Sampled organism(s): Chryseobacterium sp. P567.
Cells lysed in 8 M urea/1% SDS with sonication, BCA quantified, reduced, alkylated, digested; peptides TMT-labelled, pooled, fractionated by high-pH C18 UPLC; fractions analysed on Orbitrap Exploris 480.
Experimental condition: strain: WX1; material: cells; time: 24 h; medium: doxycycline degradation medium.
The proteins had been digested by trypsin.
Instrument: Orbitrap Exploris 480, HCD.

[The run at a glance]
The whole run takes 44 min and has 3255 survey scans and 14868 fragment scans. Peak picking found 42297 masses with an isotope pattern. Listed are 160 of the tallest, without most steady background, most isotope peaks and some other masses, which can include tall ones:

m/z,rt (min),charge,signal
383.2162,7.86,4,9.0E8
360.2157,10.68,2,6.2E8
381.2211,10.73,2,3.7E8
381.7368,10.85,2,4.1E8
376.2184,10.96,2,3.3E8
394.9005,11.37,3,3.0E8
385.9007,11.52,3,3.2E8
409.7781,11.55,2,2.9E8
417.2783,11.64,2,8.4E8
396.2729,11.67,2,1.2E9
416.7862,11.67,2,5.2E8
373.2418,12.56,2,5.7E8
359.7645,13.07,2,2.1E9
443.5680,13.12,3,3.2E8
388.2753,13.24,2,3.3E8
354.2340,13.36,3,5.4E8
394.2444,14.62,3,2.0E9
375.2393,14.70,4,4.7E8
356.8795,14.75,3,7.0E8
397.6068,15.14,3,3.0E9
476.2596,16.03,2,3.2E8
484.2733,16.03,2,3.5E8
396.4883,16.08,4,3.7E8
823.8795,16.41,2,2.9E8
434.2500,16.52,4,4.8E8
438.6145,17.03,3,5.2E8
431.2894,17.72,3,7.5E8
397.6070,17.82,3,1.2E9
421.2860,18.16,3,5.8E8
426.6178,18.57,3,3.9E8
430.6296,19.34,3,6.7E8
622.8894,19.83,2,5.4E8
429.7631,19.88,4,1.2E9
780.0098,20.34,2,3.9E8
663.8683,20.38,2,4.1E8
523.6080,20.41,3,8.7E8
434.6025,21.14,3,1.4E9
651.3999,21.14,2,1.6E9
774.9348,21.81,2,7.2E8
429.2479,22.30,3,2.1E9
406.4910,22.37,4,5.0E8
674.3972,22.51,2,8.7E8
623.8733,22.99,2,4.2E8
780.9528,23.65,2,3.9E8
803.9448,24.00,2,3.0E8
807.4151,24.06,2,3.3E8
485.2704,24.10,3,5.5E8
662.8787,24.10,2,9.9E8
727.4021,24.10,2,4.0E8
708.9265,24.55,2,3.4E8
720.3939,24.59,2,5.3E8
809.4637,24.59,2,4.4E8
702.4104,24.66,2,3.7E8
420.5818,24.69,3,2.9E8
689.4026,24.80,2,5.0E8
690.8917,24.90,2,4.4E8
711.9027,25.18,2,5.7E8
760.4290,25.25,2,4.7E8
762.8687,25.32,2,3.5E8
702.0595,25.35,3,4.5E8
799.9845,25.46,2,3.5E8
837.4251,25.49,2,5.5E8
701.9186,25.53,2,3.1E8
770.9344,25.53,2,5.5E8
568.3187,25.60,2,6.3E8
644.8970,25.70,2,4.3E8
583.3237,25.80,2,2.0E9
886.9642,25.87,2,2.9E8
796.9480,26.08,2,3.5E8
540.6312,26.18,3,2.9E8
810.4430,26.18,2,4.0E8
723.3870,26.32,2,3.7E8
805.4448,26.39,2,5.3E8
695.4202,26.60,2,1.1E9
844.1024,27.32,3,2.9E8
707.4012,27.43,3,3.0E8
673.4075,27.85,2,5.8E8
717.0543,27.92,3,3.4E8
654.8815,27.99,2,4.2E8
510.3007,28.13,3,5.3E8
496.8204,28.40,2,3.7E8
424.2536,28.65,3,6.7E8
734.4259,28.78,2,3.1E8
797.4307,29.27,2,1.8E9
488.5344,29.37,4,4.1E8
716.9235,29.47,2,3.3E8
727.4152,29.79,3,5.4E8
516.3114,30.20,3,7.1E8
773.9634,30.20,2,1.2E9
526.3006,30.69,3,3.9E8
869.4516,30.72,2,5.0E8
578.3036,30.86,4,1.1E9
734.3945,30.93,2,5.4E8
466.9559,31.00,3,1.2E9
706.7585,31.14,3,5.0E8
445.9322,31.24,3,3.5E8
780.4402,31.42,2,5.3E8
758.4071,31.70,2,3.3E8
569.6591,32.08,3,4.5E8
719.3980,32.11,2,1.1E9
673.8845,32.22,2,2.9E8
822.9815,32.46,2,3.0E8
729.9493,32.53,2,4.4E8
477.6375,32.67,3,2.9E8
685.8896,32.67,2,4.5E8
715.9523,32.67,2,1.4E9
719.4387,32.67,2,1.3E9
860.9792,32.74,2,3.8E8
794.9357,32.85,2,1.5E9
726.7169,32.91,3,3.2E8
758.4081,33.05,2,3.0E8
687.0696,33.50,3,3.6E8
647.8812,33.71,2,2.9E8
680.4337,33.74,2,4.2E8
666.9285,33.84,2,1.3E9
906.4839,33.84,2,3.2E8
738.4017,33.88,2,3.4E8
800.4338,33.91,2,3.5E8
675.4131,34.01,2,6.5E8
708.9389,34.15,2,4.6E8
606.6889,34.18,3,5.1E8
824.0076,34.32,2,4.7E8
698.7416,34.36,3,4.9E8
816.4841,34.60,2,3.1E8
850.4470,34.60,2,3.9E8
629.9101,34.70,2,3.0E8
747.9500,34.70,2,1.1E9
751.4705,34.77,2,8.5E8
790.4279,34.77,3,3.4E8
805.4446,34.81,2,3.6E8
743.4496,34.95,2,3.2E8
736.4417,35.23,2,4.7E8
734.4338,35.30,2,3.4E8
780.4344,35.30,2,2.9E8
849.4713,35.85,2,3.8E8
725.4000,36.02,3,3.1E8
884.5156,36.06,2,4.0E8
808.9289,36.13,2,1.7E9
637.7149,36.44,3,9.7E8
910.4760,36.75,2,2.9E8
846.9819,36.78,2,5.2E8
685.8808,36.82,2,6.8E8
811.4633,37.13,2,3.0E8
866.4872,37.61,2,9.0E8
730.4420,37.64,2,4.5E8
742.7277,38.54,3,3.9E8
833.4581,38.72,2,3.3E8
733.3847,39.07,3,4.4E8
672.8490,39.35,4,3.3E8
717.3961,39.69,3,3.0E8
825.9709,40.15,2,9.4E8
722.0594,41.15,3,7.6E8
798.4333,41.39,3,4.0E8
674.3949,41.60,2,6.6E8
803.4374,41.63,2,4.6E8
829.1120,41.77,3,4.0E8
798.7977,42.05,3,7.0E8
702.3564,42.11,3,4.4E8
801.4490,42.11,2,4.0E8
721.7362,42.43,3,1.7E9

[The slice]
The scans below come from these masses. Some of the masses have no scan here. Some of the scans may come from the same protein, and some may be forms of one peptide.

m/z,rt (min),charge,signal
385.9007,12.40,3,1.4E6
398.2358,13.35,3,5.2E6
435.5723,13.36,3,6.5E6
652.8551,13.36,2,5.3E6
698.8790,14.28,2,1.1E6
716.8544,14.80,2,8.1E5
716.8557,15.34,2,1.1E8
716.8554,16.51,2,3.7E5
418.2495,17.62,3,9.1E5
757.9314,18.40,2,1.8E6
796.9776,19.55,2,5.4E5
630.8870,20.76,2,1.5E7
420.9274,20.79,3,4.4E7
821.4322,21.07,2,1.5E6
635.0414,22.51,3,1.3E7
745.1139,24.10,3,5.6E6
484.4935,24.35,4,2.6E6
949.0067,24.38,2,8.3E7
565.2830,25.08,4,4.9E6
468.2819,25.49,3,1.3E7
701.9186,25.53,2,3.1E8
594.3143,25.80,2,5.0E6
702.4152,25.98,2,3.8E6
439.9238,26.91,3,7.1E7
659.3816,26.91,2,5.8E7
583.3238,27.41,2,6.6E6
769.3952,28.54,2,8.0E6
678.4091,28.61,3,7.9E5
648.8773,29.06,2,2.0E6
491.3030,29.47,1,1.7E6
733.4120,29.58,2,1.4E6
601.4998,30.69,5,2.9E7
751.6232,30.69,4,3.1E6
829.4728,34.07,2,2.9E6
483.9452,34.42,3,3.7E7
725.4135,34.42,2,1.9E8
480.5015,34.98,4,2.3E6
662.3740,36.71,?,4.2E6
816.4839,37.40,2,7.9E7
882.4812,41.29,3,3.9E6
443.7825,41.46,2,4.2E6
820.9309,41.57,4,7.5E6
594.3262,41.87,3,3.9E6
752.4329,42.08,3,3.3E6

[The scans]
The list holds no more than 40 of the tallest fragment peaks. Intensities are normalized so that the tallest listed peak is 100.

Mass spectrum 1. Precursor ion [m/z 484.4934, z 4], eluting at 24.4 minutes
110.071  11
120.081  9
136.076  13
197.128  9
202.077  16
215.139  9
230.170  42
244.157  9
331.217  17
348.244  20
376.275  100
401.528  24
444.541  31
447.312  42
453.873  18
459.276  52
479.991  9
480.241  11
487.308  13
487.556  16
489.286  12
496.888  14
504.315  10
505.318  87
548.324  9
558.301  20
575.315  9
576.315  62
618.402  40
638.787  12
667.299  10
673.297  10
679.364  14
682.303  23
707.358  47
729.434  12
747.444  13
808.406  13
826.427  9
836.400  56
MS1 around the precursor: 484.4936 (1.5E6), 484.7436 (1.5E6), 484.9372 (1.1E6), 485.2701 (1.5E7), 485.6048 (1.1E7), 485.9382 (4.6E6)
What it could be: {"[+229.1629]-TQISGNFSQEEAK[+229.1629] and a calcium ion in place of two protons (+37.947 Da), position not fixed by the fragments": 0.90}
Explained peaks:
376.275,y1
459.276,b2
230.170,whole tag
447.312,y2
682.303,y10(2+)
331.217,b1
638.787,y9(2+)
480.241,prec-NH3(4+)
673.297,y10-H2O(2+)
120.081,imm(F)
479.991,prec-H2O(4+)

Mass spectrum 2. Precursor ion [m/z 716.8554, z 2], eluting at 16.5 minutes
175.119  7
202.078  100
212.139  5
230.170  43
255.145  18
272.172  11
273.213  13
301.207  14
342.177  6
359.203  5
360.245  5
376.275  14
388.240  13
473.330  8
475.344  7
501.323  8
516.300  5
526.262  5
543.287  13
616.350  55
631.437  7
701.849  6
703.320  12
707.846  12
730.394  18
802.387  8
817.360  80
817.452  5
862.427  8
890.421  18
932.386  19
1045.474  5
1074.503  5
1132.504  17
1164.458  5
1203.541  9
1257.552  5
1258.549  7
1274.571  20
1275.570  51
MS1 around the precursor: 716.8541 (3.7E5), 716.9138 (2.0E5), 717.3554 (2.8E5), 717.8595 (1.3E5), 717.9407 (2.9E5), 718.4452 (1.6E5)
What it could be: {"[+229.1629]-ASLN[+0.9840]NC[+57.0215]PSSPR": 0.99}
Explained peaks:
817.360,y7
616.350,b4
230.170,whole tag
932.386,y8
730.394,b5
890.421,b6
255.145,y2-NH3
1132.504,y10
301.207,b1
388.240,b2
273.213,a1
543.287,y5
707.846,prec-H2O(2+)
703.320,y6
272.172,y2
862.427,a6
473.330,a3
501.323,b3
175.119,y1
342.177,y3-NH3
526.262,y5-NH3
1045.474,y9
359.203,y3
1074.503,b8
360.245,a2

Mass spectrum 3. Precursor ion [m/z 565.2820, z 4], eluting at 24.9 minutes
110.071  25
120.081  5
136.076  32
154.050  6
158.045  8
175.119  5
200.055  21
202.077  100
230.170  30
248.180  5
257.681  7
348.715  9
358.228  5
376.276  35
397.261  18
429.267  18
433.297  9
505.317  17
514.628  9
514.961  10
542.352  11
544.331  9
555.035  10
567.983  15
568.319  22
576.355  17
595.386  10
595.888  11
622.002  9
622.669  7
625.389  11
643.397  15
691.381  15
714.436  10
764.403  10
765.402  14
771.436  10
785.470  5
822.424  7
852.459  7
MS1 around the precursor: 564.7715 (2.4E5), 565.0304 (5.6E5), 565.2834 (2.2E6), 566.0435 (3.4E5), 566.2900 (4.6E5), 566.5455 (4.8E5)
What it could be: {"[+229.1629]-QAITAAGSGC[+57.0215]M[+15.9949]AAMDAEK[+229.1629] picked at isotope +1": 0.90, "[+229.1629]-QAITAAGSGC[+57.0215]MAAM[+15.9949]DAEK[+229.1629] picked at isotope +1": 0.05}
Explained peaks, taking the likeliest candidate:
376.276,y1
230.170,whole tag
429.267,b2
505.317,y2
576.355,y3
691.381,y4
643.397,b4
542.352,b3
625.389,b4-H2O
714.436,b5
822.424,y5
785.470,b6
358.228,b1

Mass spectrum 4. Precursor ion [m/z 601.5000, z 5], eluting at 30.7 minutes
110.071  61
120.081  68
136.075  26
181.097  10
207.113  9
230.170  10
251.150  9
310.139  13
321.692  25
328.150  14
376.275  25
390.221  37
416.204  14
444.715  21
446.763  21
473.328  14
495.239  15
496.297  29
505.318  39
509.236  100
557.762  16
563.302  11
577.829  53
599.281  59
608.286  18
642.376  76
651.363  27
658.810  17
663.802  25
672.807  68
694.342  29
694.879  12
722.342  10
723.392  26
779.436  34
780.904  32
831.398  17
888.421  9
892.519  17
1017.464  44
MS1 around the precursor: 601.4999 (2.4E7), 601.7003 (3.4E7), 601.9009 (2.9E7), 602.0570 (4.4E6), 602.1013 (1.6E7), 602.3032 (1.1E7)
What it could be: {"[+229.1629]-EGFMHGEPTEVDGSFYVLHHEK[+229.1629]": 0.90, "[+229.1629]-EGFMHGEPTEVDGAYYVLHHEK[+229.1629]": 0.10}
Explained peaks, taking the likeliest candidate:
509.236,b7(2+)
642.376,y3
672.807,b10(2+)
120.081,imm(F)
110.071,imm(H)
599.281,b9-H2O(2+)
577.829,y7(2+)
1017.464,b7
505.318,y2
390.221,y4(2+)
779.436,y4
780.904,y11(2+)
694.342,b4
496.297,y6(2+)
651.363,y8(2+)
723.392,y10(2+)
136.075,imm(Y)
663.802,b10-H2O(2+)
376.275,y1
321.692,y3(2+)
444.715,b6(2+)
446.763,y5(2+)
608.286,b9(2+)
831.398,b5
892.519,y5
557.762,b8(2+)
328.150,internal-EPT
416.204,b5(2+)
310.139,internal-EPT-H2O
694.879,y9(2+)
563.302,b3
722.342,b11(2+)
230.170,whole tag
251.150,internal-LH
888.421,b6

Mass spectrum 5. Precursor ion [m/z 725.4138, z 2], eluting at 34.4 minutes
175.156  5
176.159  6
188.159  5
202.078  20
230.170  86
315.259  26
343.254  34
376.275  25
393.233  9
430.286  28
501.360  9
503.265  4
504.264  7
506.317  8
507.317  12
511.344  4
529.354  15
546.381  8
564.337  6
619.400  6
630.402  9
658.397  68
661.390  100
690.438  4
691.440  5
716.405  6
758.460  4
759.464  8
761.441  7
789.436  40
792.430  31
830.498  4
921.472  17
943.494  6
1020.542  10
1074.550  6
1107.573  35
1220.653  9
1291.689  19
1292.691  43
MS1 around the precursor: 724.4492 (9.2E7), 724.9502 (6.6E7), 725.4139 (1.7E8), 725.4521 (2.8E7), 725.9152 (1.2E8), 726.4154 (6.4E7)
What it could be: {"[+229.1629]-ISVEMPGMK[+229.1629]": 0.99}
Explained peaks:
661.390,y4
230.170,whole tag
658.397,b4
789.436,b5
1107.573,y8
343.254,b1
792.430,y5
430.286,b2
315.259,a1
376.275,y1
921.472,y6
529.354,b3
507.317,y2
1020.542,y7
501.360,a3
630.402,a4
761.441,a5
716.405,prec-H2O(2+)
564.337,y3
1074.550,b8
511.344,b3-H2O

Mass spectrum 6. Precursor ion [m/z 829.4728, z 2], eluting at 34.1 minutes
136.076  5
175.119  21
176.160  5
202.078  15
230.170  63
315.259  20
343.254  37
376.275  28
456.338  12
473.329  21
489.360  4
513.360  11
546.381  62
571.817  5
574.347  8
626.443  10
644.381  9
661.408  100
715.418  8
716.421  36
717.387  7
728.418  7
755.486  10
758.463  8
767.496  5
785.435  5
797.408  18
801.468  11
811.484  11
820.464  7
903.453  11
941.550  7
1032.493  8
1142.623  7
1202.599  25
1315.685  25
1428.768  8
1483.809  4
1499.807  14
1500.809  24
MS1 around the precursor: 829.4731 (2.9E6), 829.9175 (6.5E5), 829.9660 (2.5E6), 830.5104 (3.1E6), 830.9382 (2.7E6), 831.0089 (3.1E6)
What it could be: {"[+229.1629]-LIGIEGENSLVER": 0.99}
Explained peaks:
230.170,whole tag
343.254,b1
1315.685,y12
1202.599,y11
175.119,y1
315.259,a1
456.338,b2
903.453,y8
513.360,b3
626.443,b4
755.486,b5
1032.493,y9
941.550,b7
820.464,prec-H2O(2+)
717.387,y6
1142.623,b9
1483.809,b12

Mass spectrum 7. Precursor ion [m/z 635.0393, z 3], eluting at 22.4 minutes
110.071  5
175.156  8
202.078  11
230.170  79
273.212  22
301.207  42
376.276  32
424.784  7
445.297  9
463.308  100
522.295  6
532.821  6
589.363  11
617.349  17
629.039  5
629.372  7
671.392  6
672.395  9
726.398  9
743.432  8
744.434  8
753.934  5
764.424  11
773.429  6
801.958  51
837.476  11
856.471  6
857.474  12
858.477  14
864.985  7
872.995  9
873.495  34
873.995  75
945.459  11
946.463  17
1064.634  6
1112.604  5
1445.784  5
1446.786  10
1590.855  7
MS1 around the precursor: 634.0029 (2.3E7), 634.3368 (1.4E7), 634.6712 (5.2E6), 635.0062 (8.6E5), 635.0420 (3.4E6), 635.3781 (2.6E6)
What it could be: {"[+229.1629]-APAQELSEK[+229.1629]DK[+229.1629]": 0.95}
Explained peaks:
230.170,whole tag
801.958,y10(2+)
301.207,b1
376.276,y1
273.212,a1
589.363,y6(2+)
764.424,b10(2+)
726.398,b5
744.434,y9-H2O(2+)
629.372,prec-NH3(3+)
424.784,y3(2+)
532.821,y5(2+)
1064.634,y5
629.039,prec-H2O(3+)

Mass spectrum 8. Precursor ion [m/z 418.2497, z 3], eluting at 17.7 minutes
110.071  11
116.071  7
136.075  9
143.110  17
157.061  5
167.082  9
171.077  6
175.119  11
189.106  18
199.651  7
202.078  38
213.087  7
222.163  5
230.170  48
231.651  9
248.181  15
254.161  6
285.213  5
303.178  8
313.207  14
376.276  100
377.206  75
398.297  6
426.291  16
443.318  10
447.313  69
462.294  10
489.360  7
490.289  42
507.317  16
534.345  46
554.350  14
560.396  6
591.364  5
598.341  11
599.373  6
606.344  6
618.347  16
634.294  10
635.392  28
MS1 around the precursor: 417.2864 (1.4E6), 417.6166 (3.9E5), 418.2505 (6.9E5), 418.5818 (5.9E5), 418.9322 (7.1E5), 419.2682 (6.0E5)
What it could be: {"[+229.1629]-M[+15.9949]LQTSAK[+229.1629]": 0.99}
Explained peaks:
376.276,y1
377.206,b1
447.313,y2
230.170,whole tag
534.345,y3
490.289,b2
635.392,y4
426.291,b2-CH4SO
618.347,b3
554.350,b3-CH4SO
462.294,a2

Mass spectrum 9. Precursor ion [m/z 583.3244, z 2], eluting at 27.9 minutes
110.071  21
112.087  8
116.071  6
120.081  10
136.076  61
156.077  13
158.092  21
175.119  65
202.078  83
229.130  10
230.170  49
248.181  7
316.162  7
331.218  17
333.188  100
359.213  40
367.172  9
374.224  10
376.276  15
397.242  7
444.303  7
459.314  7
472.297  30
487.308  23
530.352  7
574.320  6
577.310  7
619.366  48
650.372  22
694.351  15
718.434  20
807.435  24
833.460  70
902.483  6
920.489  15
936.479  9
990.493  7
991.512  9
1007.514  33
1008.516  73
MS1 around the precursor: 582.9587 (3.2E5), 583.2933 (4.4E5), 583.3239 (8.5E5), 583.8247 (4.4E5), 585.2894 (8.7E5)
What it could be: {"[+229.1629]-EIFVDSAR": 0.99}
Explained peaks:
333.188,y3
833.460,b5
175.119,y1
230.170,whole tag
619.366,b3
359.213,b1
472.297,b2
807.435,y7
158.092,y1-NH3
718.434,b4
331.218,a1
920.489,b6
694.351,y6
120.081,imm(F)
229.130,y2-NH3
112.087,imm(R-NH3)
444.303,a2
316.162,y3-NH3
574.320,prec-H2O(2+)
902.483,b6-H2O

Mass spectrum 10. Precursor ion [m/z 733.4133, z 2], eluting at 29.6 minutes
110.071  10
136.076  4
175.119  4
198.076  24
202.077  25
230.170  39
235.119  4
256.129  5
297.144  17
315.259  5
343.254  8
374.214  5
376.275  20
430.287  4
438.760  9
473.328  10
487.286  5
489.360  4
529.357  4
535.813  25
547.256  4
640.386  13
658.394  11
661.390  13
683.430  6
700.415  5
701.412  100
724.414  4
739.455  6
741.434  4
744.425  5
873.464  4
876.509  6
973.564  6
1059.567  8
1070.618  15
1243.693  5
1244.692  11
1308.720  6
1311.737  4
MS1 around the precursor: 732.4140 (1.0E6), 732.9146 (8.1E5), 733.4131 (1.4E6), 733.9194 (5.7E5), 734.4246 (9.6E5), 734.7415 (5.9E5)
Against scan 5, this peptide measures about 16.00 Da heavier. Recurring here: scan 5's b1, b2, b3, b4, y1 and y4.
What it could be: {"[+229.1629]-ISVEM[+15.9949]PGMK[+229.1629]": 0.99}
Explained peaks:
701.412,prec-CH4SO(2+)
230.170,whole tag
376.275,y1
640.386,b4-H2O
661.390,y4
658.394,b4
1059.567,y8-CH4SO
343.254,b1
315.259,a1
744.425,y5-CH4SO
873.464,y6-CH4SO
741.434,b5-CH4SO
724.414,prec-H2O(2+)
529.357,b3
430.287,b2

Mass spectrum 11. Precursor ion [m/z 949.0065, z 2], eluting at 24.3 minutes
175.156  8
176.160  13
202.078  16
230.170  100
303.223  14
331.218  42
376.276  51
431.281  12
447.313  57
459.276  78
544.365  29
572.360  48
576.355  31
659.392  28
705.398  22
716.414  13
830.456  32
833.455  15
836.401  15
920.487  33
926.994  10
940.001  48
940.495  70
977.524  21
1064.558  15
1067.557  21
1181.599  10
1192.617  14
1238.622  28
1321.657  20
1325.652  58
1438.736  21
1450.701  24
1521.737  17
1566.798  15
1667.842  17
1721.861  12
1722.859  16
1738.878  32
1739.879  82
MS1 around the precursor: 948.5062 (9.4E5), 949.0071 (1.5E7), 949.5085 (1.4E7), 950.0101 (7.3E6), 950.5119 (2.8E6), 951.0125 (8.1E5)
Compared with scan 1, the neutral mass is about 37.95 Da lighter. The peaks in common include scan 1's b1, b2, y1 and y2.
What it could be: {"[+229.1629]-TQISGNFSQEEAK[+229.1629]": 0.99}
Explained peaks:
230.170,whole tag
459.276,b2
940.495,prec-NH3(2+)
1325.652,y10
447.313,y2
376.276,y1
940.001,prec-H2O(2+)
572.360,b3
331.218,b1
920.487,y6
830.456,b6
576.355,y3
544.365,a3
659.392,b4
1238.622,y9
1450.701,b11
705.398,y4
1067.557,y7
1438.736,y11
977.524,b7
1321.657,b10
1521.737,b12
1064.558,b8
833.455,y5
1566.798,y12
303.223,a1
1192.617,b9
716.414,b5
431.281,a2
1181.599,y8

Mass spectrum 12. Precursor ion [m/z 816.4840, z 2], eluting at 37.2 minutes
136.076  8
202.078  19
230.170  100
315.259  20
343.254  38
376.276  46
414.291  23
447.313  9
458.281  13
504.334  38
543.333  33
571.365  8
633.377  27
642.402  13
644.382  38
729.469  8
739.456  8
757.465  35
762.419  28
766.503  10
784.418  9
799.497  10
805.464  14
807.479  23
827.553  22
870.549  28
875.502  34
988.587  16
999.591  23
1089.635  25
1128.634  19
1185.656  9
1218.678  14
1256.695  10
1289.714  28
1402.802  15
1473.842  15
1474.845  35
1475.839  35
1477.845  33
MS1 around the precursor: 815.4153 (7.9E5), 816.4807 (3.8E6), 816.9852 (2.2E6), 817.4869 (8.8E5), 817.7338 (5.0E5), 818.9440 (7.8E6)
What it could be: {"[+229.1629]-LAETILEEGAK[+229.1629]": 0.99}
Explained peaks:
230.170,whole tag
376.276,y1
504.334,y3
644.382,b4
343.254,b1
757.465,b5
875.502,y6
543.333,b3
762.419,y5
870.549,b6
1289.714,y10
633.377,y4
1089.635,y8
807.479,prec-H2O(2+)
999.591,b7
414.291,b2
315.259,a1
1128.634,b8
988.587,y7
1218.678,y9
1256.695,b10
1185.656,b9
447.313,y2
729.469,a5
739.456,b5-H2O

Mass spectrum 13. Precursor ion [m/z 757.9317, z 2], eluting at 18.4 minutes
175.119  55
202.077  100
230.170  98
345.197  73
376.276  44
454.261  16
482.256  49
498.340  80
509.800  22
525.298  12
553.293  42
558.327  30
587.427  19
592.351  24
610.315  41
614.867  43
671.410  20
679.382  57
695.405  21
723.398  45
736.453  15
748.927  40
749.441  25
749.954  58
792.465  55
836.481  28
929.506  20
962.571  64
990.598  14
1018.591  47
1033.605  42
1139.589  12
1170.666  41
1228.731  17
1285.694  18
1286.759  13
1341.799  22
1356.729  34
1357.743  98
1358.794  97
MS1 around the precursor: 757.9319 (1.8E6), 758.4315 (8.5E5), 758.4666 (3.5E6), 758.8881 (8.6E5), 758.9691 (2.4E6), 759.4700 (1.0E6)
What it could be: {"[+229.1629]-DHAGIISSEK[+229.1629]": 0.99}
Explained peaks:
230.170,whole tag
345.197,b1
962.571,y7
679.382,y4
792.465,y5
482.256,b2
723.398,b5
376.276,y1
553.293,b3
1033.605,y8
1170.666,y9
610.315,b4
748.927,prec-H2O(2+)
836.481,b6
592.351,y3
695.405,a5
454.261,a2
525.298,a3
1139.589,b9

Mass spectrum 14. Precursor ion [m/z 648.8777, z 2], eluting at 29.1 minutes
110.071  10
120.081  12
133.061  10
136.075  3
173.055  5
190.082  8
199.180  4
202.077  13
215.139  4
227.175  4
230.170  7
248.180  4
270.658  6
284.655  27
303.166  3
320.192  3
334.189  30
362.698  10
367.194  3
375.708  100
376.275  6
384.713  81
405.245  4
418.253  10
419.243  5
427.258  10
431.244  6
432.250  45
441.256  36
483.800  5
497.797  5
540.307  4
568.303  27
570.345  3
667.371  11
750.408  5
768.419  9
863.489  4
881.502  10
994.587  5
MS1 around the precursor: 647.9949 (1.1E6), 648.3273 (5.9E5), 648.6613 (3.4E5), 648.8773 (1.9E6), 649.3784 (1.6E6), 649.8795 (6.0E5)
What it could be: {"[+229.1629]-SNHVTLILGN": 0.99}
Explained peaks:
375.708,b5-H2O(2+)
384.713,b5(2+)
432.250,b6-H2O(2+)
441.256,b6(2+)
568.303,b3
667.371,b4
881.502,b6
110.071,imm(H)
133.061,y1
768.419,b5
190.082,y2
230.170,whole tag
431.244,b2
750.408,b5-H2O
994.587,b7
173.055,y2-NH3
497.797,b7(2+)
215.139,internal-TL
863.489,b6-H2O
540.307,a3
199.180,internal-LI-CO
227.175,internal-LI
303.166,y3

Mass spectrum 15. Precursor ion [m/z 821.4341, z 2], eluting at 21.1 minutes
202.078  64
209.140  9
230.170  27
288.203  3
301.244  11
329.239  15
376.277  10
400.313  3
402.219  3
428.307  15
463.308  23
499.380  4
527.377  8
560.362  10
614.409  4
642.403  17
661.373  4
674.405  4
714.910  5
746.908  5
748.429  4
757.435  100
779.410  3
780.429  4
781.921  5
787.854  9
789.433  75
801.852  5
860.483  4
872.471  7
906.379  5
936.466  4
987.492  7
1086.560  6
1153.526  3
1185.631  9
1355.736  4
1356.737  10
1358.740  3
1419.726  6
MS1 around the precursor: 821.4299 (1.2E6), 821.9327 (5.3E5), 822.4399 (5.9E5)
What it could be: {"[+229.1629]-VVVDM[+15.9949]QM[+15.9949]DSK[+229.1629]": 0.99}
Explained peaks:
789.433,b5
230.170,whole tag
463.308,y2
642.403,b4
428.307,b2
329.239,b1
301.244,a1
376.277,y1
527.377,b3
499.380,a3
936.466,y6-CH4SO
614.409,a4
661.373,y4-CH4SO
400.313,a2

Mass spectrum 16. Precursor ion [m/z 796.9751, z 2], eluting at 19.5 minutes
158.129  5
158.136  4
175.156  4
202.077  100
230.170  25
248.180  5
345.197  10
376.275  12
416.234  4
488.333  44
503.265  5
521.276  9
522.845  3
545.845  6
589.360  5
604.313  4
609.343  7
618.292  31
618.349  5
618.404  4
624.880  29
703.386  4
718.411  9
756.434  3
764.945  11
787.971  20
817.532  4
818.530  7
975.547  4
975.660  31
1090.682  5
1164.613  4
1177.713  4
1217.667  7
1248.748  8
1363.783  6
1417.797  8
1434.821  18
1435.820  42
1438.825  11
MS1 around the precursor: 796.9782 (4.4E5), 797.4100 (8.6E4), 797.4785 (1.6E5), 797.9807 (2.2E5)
What it could be: {"[+229.1629]-DASN[+0.9840]K[+229.1629]LEK[+229.1629]": 0.99}
Explained peaks:
488.333,y4(2+)
975.660,y4
618.292,b4
624.880,y7(2+)
230.170,whole tag
787.971,prec-H2O(2+)
376.275,y1
345.197,b1
1248.748,y7
1217.667,b7
609.343,b7(2+)
545.845,y5(2+)
503.265,b3
1090.682,y5
589.360,y6(2+)
618.404,y3
1177.713,y6
416.234,b2
975.547,b5

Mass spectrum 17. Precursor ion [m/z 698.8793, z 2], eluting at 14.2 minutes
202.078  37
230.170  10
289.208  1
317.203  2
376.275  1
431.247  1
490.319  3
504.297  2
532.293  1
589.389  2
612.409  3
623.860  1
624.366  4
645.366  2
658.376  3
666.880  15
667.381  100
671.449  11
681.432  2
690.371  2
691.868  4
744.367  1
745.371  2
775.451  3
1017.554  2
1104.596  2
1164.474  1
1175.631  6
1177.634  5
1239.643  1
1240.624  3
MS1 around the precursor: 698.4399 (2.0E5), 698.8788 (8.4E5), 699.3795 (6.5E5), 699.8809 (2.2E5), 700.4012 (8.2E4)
What it could be: {"[+229.1629]-SGGTM[+15.9949]EVGGK[+229.1629]": 0.90}
Explained peaks:
666.880,prec-CH4SO(2+)
230.170,whole tag
490.319,y3
504.297,a4
589.389,y4
317.203,b1
690.371,prec-NH3(2+)
289.208,a1
431.247,b3
376.275,y1
532.293,b4

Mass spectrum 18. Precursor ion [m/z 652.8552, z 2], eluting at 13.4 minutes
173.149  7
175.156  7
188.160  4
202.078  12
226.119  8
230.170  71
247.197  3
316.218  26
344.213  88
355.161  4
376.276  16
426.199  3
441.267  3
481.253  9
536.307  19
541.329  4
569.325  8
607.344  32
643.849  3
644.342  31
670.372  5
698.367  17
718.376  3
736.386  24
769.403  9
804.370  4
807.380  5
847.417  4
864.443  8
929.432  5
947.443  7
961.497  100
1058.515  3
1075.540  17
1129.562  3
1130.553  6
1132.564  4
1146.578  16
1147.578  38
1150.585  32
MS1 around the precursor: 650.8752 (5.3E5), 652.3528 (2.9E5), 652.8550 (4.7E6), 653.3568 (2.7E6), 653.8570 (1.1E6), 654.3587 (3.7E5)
What it could be: {"[+229.1629]-NPQEAC[+57.0215]K[+229.1629]": 0.99}
Explained peaks:
961.497,y6
344.213,b1
230.170,whole tag
607.344,y3
644.342,prec-NH3(2+)
316.218,a1
736.386,y4
536.307,y2
698.367,b4
376.276,y1
769.403,b5
481.253,y6(2+)
569.325,b3
864.443,y5
226.119,internal-PQ
670.372,a4
929.432,b6
541.329,a3
355.161,internal-PQE
847.417,y5-NH3
441.267,b2
718.376,y4-H2O
643.849,prec-H2O(2+)
426.199,internal-PQEA

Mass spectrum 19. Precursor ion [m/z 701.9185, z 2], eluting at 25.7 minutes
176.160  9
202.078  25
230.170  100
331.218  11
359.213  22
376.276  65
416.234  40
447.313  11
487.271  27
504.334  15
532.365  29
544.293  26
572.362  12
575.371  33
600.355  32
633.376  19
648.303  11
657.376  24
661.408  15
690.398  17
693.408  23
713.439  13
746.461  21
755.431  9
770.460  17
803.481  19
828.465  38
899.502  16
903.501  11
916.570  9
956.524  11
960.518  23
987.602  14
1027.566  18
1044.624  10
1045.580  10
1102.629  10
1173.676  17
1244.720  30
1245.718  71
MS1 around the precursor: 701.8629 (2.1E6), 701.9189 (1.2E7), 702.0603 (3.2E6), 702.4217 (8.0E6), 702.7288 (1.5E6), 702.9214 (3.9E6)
What it could be: {"[+229.1629]-ADQIIEQK[+229.1629]": 0.95}
Explained peaks:
230.170,whole tag
376.276,y1
416.234,b2
544.293,b3
657.376,b4
693.408,prec-NH3(2+)
746.461,y4
633.376,y3
1027.566,b7
770.460,b5
899.502,b6
504.334,y2
987.602,y6
1102.629,y7

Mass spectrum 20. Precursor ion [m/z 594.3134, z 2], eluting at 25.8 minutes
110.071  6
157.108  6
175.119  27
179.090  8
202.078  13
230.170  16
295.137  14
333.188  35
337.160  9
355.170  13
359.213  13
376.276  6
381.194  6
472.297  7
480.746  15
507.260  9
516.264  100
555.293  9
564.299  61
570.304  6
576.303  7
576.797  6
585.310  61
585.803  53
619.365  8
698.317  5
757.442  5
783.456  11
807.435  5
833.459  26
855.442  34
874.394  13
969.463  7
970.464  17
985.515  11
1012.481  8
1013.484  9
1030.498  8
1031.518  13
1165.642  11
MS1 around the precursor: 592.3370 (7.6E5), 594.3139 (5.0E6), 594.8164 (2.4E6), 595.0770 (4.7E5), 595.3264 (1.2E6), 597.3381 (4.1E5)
Against scan 9, this peptide measures about 21.98 Da heavier. Recurring here: scan 9's b1, b2, b3, y1 and y3. Moved by the same mass: scan 9's b5 to 855.442.
What it could be: {"[+229.1629]-EIFVDSAR plus a sodium ion in place of a proton (+21.982 Da), site not determined": 0.90}
Explained peaks:
585.310,prec-H2O(2+)
585.803,prec-NH3(2+)
333.188,y3
855.442,b5
175.119,y1
230.170,whole tag
359.213,b1
619.365,b3
472.297,b2
157.108,y1-H2O
698.317,y6-H2O

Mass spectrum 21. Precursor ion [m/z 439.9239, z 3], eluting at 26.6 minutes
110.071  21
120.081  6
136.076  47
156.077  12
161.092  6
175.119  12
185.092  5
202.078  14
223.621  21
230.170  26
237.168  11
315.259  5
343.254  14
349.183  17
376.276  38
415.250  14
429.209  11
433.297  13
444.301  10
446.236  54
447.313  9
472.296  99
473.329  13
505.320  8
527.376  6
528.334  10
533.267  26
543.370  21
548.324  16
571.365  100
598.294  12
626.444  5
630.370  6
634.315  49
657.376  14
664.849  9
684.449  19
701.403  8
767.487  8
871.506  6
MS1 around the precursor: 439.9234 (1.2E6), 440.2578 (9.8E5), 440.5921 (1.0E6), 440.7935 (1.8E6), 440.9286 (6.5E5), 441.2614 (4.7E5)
What it could be: {"[+229.1629]-IEVITSPSSR": 0.99}
Explained peaks:
571.365,b3
472.296,b2
446.236,y4
634.315,y6
230.170,whole tag
533.267,y5
543.370,a3
223.621,y4(2+)
684.449,b4
349.183,y3
343.254,b1
175.119,y1
429.209,y4-NH3
444.301,a2
767.487,b5-H2O
315.259,a1
185.092,internal-SP

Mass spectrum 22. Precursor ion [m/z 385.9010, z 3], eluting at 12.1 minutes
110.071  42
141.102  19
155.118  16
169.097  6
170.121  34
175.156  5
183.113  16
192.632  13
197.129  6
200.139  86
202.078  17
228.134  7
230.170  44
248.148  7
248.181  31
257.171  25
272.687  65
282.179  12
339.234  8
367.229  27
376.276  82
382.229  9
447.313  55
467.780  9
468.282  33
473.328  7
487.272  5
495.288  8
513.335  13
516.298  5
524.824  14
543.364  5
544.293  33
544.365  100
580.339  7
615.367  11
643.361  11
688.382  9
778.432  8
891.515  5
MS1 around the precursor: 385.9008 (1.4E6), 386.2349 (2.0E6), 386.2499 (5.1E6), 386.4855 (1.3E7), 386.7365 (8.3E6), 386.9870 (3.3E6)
What it could be: {"[+229.1629]-EAGGVHK[+229.1629]": 0.90}
Explained peaks:
376.276,y1
230.170,whole tag
110.071,imm(H)
544.293,b4
257.171,y2(2+)
513.335,y2
643.361,b5
615.367,a5
516.298,a4
487.272,b3

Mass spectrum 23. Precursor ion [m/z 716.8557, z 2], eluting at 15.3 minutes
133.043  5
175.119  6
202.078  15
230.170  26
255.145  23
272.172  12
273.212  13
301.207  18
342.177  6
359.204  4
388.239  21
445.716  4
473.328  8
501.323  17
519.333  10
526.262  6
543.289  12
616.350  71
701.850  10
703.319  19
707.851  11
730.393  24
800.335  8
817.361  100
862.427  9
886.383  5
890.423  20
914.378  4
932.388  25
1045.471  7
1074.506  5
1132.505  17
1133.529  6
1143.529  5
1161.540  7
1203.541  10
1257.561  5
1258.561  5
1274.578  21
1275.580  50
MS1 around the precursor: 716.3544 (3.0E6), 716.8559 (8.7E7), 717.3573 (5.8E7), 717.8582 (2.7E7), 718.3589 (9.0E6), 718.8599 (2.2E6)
The same precursor as scan 2. Recurring here: scan 2's y2, y3, y5, y6, y7, y8, y9 and y10.
What it could be: {"[+229.1629]-ASLN[+0.9840]NC[+57.0215]PSSPR": 0.99}
Explained peaks:
817.361,y7
616.350,b4
230.170,whole tag
932.388,y8
730.393,b5
255.145,y2-NH3
388.239,b2
890.423,b6
703.319,y6
301.207,b1
501.323,b3
1132.505,y10
273.212,a1
543.289,y5
272.172,y2
707.851,prec-H2O(2+)
862.427,a6
473.328,a3
800.335,y7-NH3
1161.540,b9
1045.471,y9
175.119,y1
342.177,y3-NH3
526.262,y5-NH3
1074.506,b8
133.043,imm(C(cam))
1143.529,b9-H2O
914.378,y8-H2O
359.204,y3

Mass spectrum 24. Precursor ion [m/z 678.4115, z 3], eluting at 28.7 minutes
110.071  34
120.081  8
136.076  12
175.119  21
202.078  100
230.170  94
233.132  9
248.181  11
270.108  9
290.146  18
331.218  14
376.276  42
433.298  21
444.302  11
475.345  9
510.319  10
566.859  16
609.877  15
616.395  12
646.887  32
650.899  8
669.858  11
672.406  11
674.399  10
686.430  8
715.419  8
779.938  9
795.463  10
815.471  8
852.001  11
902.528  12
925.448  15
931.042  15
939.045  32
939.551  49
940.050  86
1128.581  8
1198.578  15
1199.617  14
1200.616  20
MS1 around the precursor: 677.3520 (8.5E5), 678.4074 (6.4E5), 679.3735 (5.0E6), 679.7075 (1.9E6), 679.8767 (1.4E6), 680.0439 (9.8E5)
What it could be: {"[+229.1629]-TILEEGAK[+229.1629]EEVK[+229.1629]": 0.90}
Explained peaks:
230.170,whole tag
376.276,y1
609.877,y7(2+)
331.218,b1
672.406,prec-H2O(3+)
444.302,b2
852.001,y11(2+)
674.399,y8(2+)
795.463,y10(2+)
779.938,b10(2+)
475.345,y2
715.419,b9(2+)
650.899,b8(2+)
815.471,b5
686.430,b4

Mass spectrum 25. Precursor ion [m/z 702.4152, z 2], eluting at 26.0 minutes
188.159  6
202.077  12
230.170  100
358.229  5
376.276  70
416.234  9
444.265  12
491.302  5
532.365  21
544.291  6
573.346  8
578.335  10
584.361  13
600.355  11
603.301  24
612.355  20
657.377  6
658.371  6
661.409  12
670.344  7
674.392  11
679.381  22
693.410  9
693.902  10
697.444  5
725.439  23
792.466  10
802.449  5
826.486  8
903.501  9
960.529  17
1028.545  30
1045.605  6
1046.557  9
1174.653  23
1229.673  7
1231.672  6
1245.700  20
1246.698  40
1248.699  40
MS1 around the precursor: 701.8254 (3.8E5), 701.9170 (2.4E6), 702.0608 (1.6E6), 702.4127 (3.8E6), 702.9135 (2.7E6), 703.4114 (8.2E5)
What it could be: {"[+229.1629]-ADQIIEQ[+0.9840]K[+229.1629]": 0.35}
Explained peaks:
230.170,whole tag
376.276,y1
1028.545,b7
693.902,prec-NH3(2+)
416.234,b2
693.410,prec-H2O(2+)
657.377,b4
544.291,b3

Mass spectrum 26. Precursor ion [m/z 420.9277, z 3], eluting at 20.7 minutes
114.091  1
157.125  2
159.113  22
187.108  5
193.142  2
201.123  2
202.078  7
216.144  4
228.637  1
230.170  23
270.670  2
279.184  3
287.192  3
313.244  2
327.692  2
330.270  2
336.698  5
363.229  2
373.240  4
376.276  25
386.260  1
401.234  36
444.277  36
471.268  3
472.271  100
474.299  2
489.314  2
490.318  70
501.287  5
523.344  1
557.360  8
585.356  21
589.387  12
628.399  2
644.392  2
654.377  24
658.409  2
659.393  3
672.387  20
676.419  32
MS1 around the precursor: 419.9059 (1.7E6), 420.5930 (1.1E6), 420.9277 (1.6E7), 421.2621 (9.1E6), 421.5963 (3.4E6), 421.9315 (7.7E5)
What it could be: {"[+229.1629]-GNAISVNK[+229.1629]": 0.99}
Explained peaks:
472.271,b3
490.318,y2
401.234,b2
444.277,a3
676.419,y4
376.276,y1
654.377,b5-H2O
230.170,whole tag
159.113,internal-SV-CO
585.356,b4
672.387,b5
589.387,y3
557.360,a4
187.108,internal-SV
373.240,a2
659.393,y4-NH3
287.192,b1
644.392,a5
658.409,y4-H2O
201.123,internal-IS

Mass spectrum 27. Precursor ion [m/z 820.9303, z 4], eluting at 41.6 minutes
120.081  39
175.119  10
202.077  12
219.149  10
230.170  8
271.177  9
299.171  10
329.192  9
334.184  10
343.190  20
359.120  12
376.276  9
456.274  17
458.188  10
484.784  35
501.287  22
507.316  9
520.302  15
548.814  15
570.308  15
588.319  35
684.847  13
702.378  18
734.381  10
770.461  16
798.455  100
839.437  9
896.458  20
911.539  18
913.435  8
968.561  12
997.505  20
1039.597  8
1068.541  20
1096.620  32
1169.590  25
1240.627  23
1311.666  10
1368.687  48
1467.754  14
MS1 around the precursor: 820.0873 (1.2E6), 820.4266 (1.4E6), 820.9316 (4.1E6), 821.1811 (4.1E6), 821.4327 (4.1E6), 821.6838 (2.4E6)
What it could be: {"[+229.1629]-VGDSPIIGAGLFVDNEVGAATATGHGEEVIR": 0.99}
Explained peaks:
798.455,b6
1368.687,y14
120.081,imm(F)
588.319,b4
1096.620,b10
1169.590,y11
1240.627,y12
501.287,b3
997.505,y9
1068.541,y10
896.458,y8
911.539,b7
702.378,y6
770.461,a6
570.308,b4-H2O
1467.754,y15
684.847,y14(2+)
359.120,internal-DNE
968.561,b8
175.119,y1
299.171,internal-IGAG
458.188,internal-VDNE
1311.666,y13
734.381,y15(2+)
839.437,y7
271.177,y2-NH3
913.435,y18(2+)
230.170,whole tag
1039.597,b9

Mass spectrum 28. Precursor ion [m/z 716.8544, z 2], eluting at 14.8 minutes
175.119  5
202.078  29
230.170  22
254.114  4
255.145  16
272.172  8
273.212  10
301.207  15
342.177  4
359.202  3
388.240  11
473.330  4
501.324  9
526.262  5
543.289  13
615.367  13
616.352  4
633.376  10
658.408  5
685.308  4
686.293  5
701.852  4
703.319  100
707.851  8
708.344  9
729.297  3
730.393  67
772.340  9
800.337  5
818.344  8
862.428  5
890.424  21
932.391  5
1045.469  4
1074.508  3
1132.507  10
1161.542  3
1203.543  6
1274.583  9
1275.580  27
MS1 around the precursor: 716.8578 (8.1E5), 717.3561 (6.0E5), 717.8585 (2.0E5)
The same precursor as scan 2, but 2 min earlier. A modification may sit on another residue here, which would move the fragments between the two sites. The peaks in common include scan 2's y1, y2, y3, y5, y6, y8, y9 and y10.
What it could be: {"[+229.1629]-ASLNN[+0.9840]C[+57.0215]PSSPR": 0.99}
Explained peaks:
703.319,y6
730.393,b5
230.170,whole tag
890.424,b6
255.145,y2-NH3
301.207,b1
543.289,y5
615.367,b4
388.240,b2
273.212,a1
1132.507,y10
708.344,prec-NH3(2+)
501.324,b3
818.344,y7
272.172,y2
707.851,prec-H2O(2+)
526.262,y5-NH3
175.119,y1
932.391,y8
686.293,y6-NH3
862.428,a6
800.337,y7-H2O
685.308,y6-H2O
342.177,y3-NH3
1045.469,y9
473.330,a3
1161.542,b9
1074.508,b8
359.202,y3

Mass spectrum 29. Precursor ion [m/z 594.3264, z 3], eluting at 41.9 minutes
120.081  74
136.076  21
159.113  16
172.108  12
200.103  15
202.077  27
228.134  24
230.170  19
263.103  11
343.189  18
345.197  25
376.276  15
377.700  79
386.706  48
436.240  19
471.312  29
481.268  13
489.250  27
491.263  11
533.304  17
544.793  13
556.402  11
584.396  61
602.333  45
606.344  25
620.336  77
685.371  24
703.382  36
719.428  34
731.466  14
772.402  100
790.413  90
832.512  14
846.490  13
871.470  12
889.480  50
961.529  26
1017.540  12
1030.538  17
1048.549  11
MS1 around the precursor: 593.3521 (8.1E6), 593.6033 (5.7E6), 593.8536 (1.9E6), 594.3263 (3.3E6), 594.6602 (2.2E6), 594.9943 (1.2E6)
What it could be: {"[+229.1629]-LAGLFDDSISSTLGR": 0.99}
Explained peaks:
620.336,y6
120.081,imm(F)
584.396,b4
471.312,b3
230.170,whole tag
1030.538,b8-H2O
533.304,y5
731.466,b5
846.490,b6
556.402,a4
1048.549,b8

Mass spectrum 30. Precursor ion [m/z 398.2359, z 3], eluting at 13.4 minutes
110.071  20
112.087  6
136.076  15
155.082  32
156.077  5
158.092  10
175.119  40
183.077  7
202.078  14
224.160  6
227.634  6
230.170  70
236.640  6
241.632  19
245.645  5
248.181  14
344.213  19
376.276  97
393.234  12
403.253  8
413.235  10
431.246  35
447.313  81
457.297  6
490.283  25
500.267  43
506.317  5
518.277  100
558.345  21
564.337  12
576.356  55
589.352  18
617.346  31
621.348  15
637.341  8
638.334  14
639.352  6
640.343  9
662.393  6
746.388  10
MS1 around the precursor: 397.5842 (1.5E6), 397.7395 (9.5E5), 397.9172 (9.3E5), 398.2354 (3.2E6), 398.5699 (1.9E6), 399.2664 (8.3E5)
What it could be: {"[+229.1629]-NSSVEAK[+229.1629]": 0.95}
Explained peaks:
518.277,b3
376.276,y1
447.313,y2
230.170,whole tag
576.356,y3
500.267,b3-H2O
431.246,b2
617.346,b4
490.283,a3
558.345,y3-H2O
344.213,b1
589.352,a4
413.235,b2-H2O
746.388,b5
403.253,a2
224.160,y2(2+)

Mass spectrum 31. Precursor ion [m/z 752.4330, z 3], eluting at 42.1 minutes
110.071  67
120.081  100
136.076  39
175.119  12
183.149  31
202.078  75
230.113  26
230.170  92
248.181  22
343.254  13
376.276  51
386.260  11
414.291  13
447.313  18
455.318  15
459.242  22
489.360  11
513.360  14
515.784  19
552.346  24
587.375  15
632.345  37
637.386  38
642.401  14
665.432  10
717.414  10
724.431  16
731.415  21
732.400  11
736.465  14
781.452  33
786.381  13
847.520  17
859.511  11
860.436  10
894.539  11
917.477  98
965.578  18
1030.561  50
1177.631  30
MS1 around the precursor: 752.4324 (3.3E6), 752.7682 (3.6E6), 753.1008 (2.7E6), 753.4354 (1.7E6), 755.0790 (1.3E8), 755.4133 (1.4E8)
What it could be: {"[+229.1629]-STVDVEGIFIAIGHK[+229.1629]PN": 0.99}
Explained peaks:
120.081,imm(F)
917.477,b7
230.170,whole tag
110.071,imm(H)
1030.561,b8
632.345,b4
781.452,y5
1177.631,b9
230.113,y2
552.346,internal-GHK[+229.1629]
731.415,b5
965.578,y7
724.431,y4
587.375,y3
455.318,internal-K[+229.1629]P
894.539,y6
665.432,internal-IGHK[+229.1629]

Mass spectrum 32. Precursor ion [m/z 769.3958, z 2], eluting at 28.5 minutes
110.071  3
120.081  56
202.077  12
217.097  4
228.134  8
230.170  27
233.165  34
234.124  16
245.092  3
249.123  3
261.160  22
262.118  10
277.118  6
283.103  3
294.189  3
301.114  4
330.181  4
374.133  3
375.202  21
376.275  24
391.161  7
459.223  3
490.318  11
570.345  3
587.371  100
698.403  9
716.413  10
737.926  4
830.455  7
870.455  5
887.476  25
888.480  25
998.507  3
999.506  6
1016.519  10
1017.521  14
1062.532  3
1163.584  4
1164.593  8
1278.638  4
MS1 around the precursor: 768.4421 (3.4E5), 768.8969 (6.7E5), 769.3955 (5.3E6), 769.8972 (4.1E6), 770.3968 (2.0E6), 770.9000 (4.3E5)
What it could be: {"FLNFEGNEPNK[+229.1629]": 0.99}
Explained peaks:
587.371,y3
120.081,imm(F)
233.165,a2
230.170,whole tag
888.480,y6 isotope
887.476,y6
376.275,y1
261.160,b2
375.202,b3
234.124,internal-NF-CO
490.318,y2
716.413,y4
262.118,internal-NF
1016.519,y7
698.403,y4-H2O
228.134,internal-LN
391.161,internal-NFE
830.455,y5
277.118,internal-FE
870.455,y6-NH3
1163.584,y8
301.114,internal-EGN
283.103,internal-EGN-H2O
998.507,y7-H2O
249.123,internal-FE-CO
570.345,y3-NH3

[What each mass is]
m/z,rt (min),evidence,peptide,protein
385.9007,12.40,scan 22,[+229.1629]-EAGGVHK[+229.1629],trxB
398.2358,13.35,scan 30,[+229.1629]-NSSVEAK[+229.1629],secD
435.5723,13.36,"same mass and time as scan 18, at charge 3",[+229.1629]-NPQEAC[+57.0215]K[+229.1629],Twin-arginine translocation signal domain-containing protein (A0AAD0YWA5)
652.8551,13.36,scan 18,[+229.1629]-NPQEAC[+57.0215]K[+229.1629],Twin-arginine translocation signal domain-containing protein (A0AAD0YWA5)
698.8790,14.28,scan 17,[+229.1629]-SGGTM[+15.9949]EVGGK[+229.1629],TonB-dependent receptor (A0A411DKL4)
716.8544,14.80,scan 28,[+229.1629]-ASLNN[+0.9840]C[+57.0215]PSSPR,rplV
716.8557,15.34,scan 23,[+229.1629]-ASLN[+0.9840]NC[+57.0215]PSSPR,rplV
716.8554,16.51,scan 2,[+229.1629]-ASLN[+0.9840]NC[+57.0215]PSSPR,rplV
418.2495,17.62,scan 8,[+229.1629]-M[+15.9949]LQTSAK[+229.1629],secD
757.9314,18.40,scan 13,[+229.1629]-DHAGIISSEK[+229.1629],secD
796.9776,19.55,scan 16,[+229.1629]-DASN[+0.9840]K[+229.1629]LEK[+229.1629],rplV
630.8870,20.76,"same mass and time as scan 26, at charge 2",[+229.1629]-GNAISVNK[+229.1629],a variant or close relative of tyrS
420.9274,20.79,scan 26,[+229.1629]-GNAISVNK[+229.1629],a variant or close relative of tyrS
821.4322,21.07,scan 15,[+229.1629]-VVVDM[+15.9949]QM[+15.9949]DSK[+229.1629],secD
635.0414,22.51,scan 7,[+229.1629]-APAQELSEK[+229.1629]DK[+229.1629],atpB
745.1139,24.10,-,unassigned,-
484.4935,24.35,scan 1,[+229.1629]-TQISGNFSQEEAK[+229.1629] with a calcium ion in place of two protons (+37.947 Da) (unlocalised),secD
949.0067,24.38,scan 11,[+229.1629]-TQISGNFSQEEAK[+229.1629],secD
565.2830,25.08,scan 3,[+229.1629]-QAITAAGSGC[+57.0215]M[+15.9949]AAMDAEK[+229.1629] picked at isotope +1 (site uncertain),trxB
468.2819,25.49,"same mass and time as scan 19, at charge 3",[+229.1629]-ADQIIEQK[+229.1629],secD
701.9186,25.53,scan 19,[+229.1629]-ADQIIEQK[+229.1629],secD
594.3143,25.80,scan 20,"[+229.1629]-EIFVDSAR plus a sodium ion in place of a proton (+21.982 Da), site not determined",rplV
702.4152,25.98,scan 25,[+229.1629]-ADQIIEQ[+0.9840]K[+229.1629] (only a guess),"secD, if the peptide is right"
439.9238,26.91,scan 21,[+229.1629]-IEVITSPSSR,TonB-dependent receptor (A0A411DKL4)
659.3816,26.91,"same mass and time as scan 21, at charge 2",[+229.1629]-IEVITSPSSR,TonB-dependent receptor (A0A411DKL4)
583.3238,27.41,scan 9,[+229.1629]-EIFVDSAR,rplV
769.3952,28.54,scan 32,FLNFEGNEPNK[+229.1629],tyrS
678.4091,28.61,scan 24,[+229.1629]-TILEEGAK[+229.1629]EEVK[+229.1629],Enoyl-CoA hydratase/isomerase family protein (A0A411DSQ5)
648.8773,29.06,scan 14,[+229.1629]-SNHVTLILGN,rplV
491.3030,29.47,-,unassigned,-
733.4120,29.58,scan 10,[+229.1629]-ISVEM[+15.9949]PGMK[+229.1629],secD
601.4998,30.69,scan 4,[+229.1629]-EGFMHGEPTEVDGSFYVLHHEK[+229.1629],atpB
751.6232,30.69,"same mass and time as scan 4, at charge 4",[+229.1629]-EGFMHGEPTEVDGSFYVLHHEK[+229.1629],atpB
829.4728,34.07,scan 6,[+229.1629]-LIGIEGENSLVER,trxB
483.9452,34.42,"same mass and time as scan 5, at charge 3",[+229.1629]-ISVEMPGMK[+229.1629],secD
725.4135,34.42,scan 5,[+229.1629]-ISVEMPGMK[+229.1629],secD
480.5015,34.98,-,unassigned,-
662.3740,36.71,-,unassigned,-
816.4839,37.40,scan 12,[+229.1629]-LAETILEEGAK[+229.1629],Enoyl-CoA hydratase/isomerase family protein (A0A411DSQ5)
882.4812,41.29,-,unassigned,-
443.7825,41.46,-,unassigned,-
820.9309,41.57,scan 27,[+229.1629]-VGDSPIIGAGLFVDNEVGAATATGHGEEVIR,Twin-arginine translocation signal domain-containing protein (A0AAD0YWA5)
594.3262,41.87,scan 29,[+229.1629]-LAGLFDDSISSTLGR,secD
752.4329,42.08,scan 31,[+229.1629]-STVDVEGIFIAIGHK[+229.1629]PN,trxB

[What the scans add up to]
- Scans 1, 5, 8, 10, 11, 13, 15, 19, 29 and 30: 8 peptides of Multifunctional fusion protein (secD, A0A411DM27, Chryseobacterium indologenes). These scans cover residues 213-221, 229-235, 366-375, 415-427, 704-710, 733-740, 764-773 and 880-894 of its 969 residues. Scan 25 may belong here too.
- Scans 2, 9, 14, 16, 20, 23 and 28: 4 peptides of Large ribosomal subunit protein uL22 (rplV, A0A0N0ZX59, Chryseobacterium indologenes). These scans cover residues 22-32, 59-66, 93-100 and 120-129 of its 132 residues.
- Scans 3, 6, 22 and 31: 4 peptides of Thioredoxin reductase (trxB, A0A411DKR9, Chryseobacterium indologenes). These scans cover residues 92-98, 207-219, 231-247 and 290-307 of its 314 residues.
- Scans 4 and 7: 2 peptides of ATP synthase subunit a (atpB, A0A1Z3W0S4, Chryseobacterium indologenes). These scans cover residues 30-40 and 91-112 of its 365 residues.
- Scans 12 and 24: 2 peptides of Enoyl-CoA hydratase/isomerase family protein (EU348_20125, A0A411DSQ5, Chryseobacterium indologenes). These scans cover residues 34-48 of its 254 residues.
- Scans 17 and 21: 2 peptides of TonB-dependent receptor (EU348_06805, A0A411DKL4, Chryseobacterium indologenes). These scans cover residues 127-136 and 361-370 of its 728 residues.
- Scans 18 and 27: 2 peptides of Twin-arginine translocation signal domain-containing protein (EG352_22210, A0AAD0YWA5, Chryseobacterium indologenes). These scans cover residues 217-247 and 263-269 of its 331 residues.
- Scans 26 and 32: 2 peptides of Tyrosine--tRNA ligase (tyrS, A0A411DQX1, Chryseobacterium indologenes) or of its close relatives.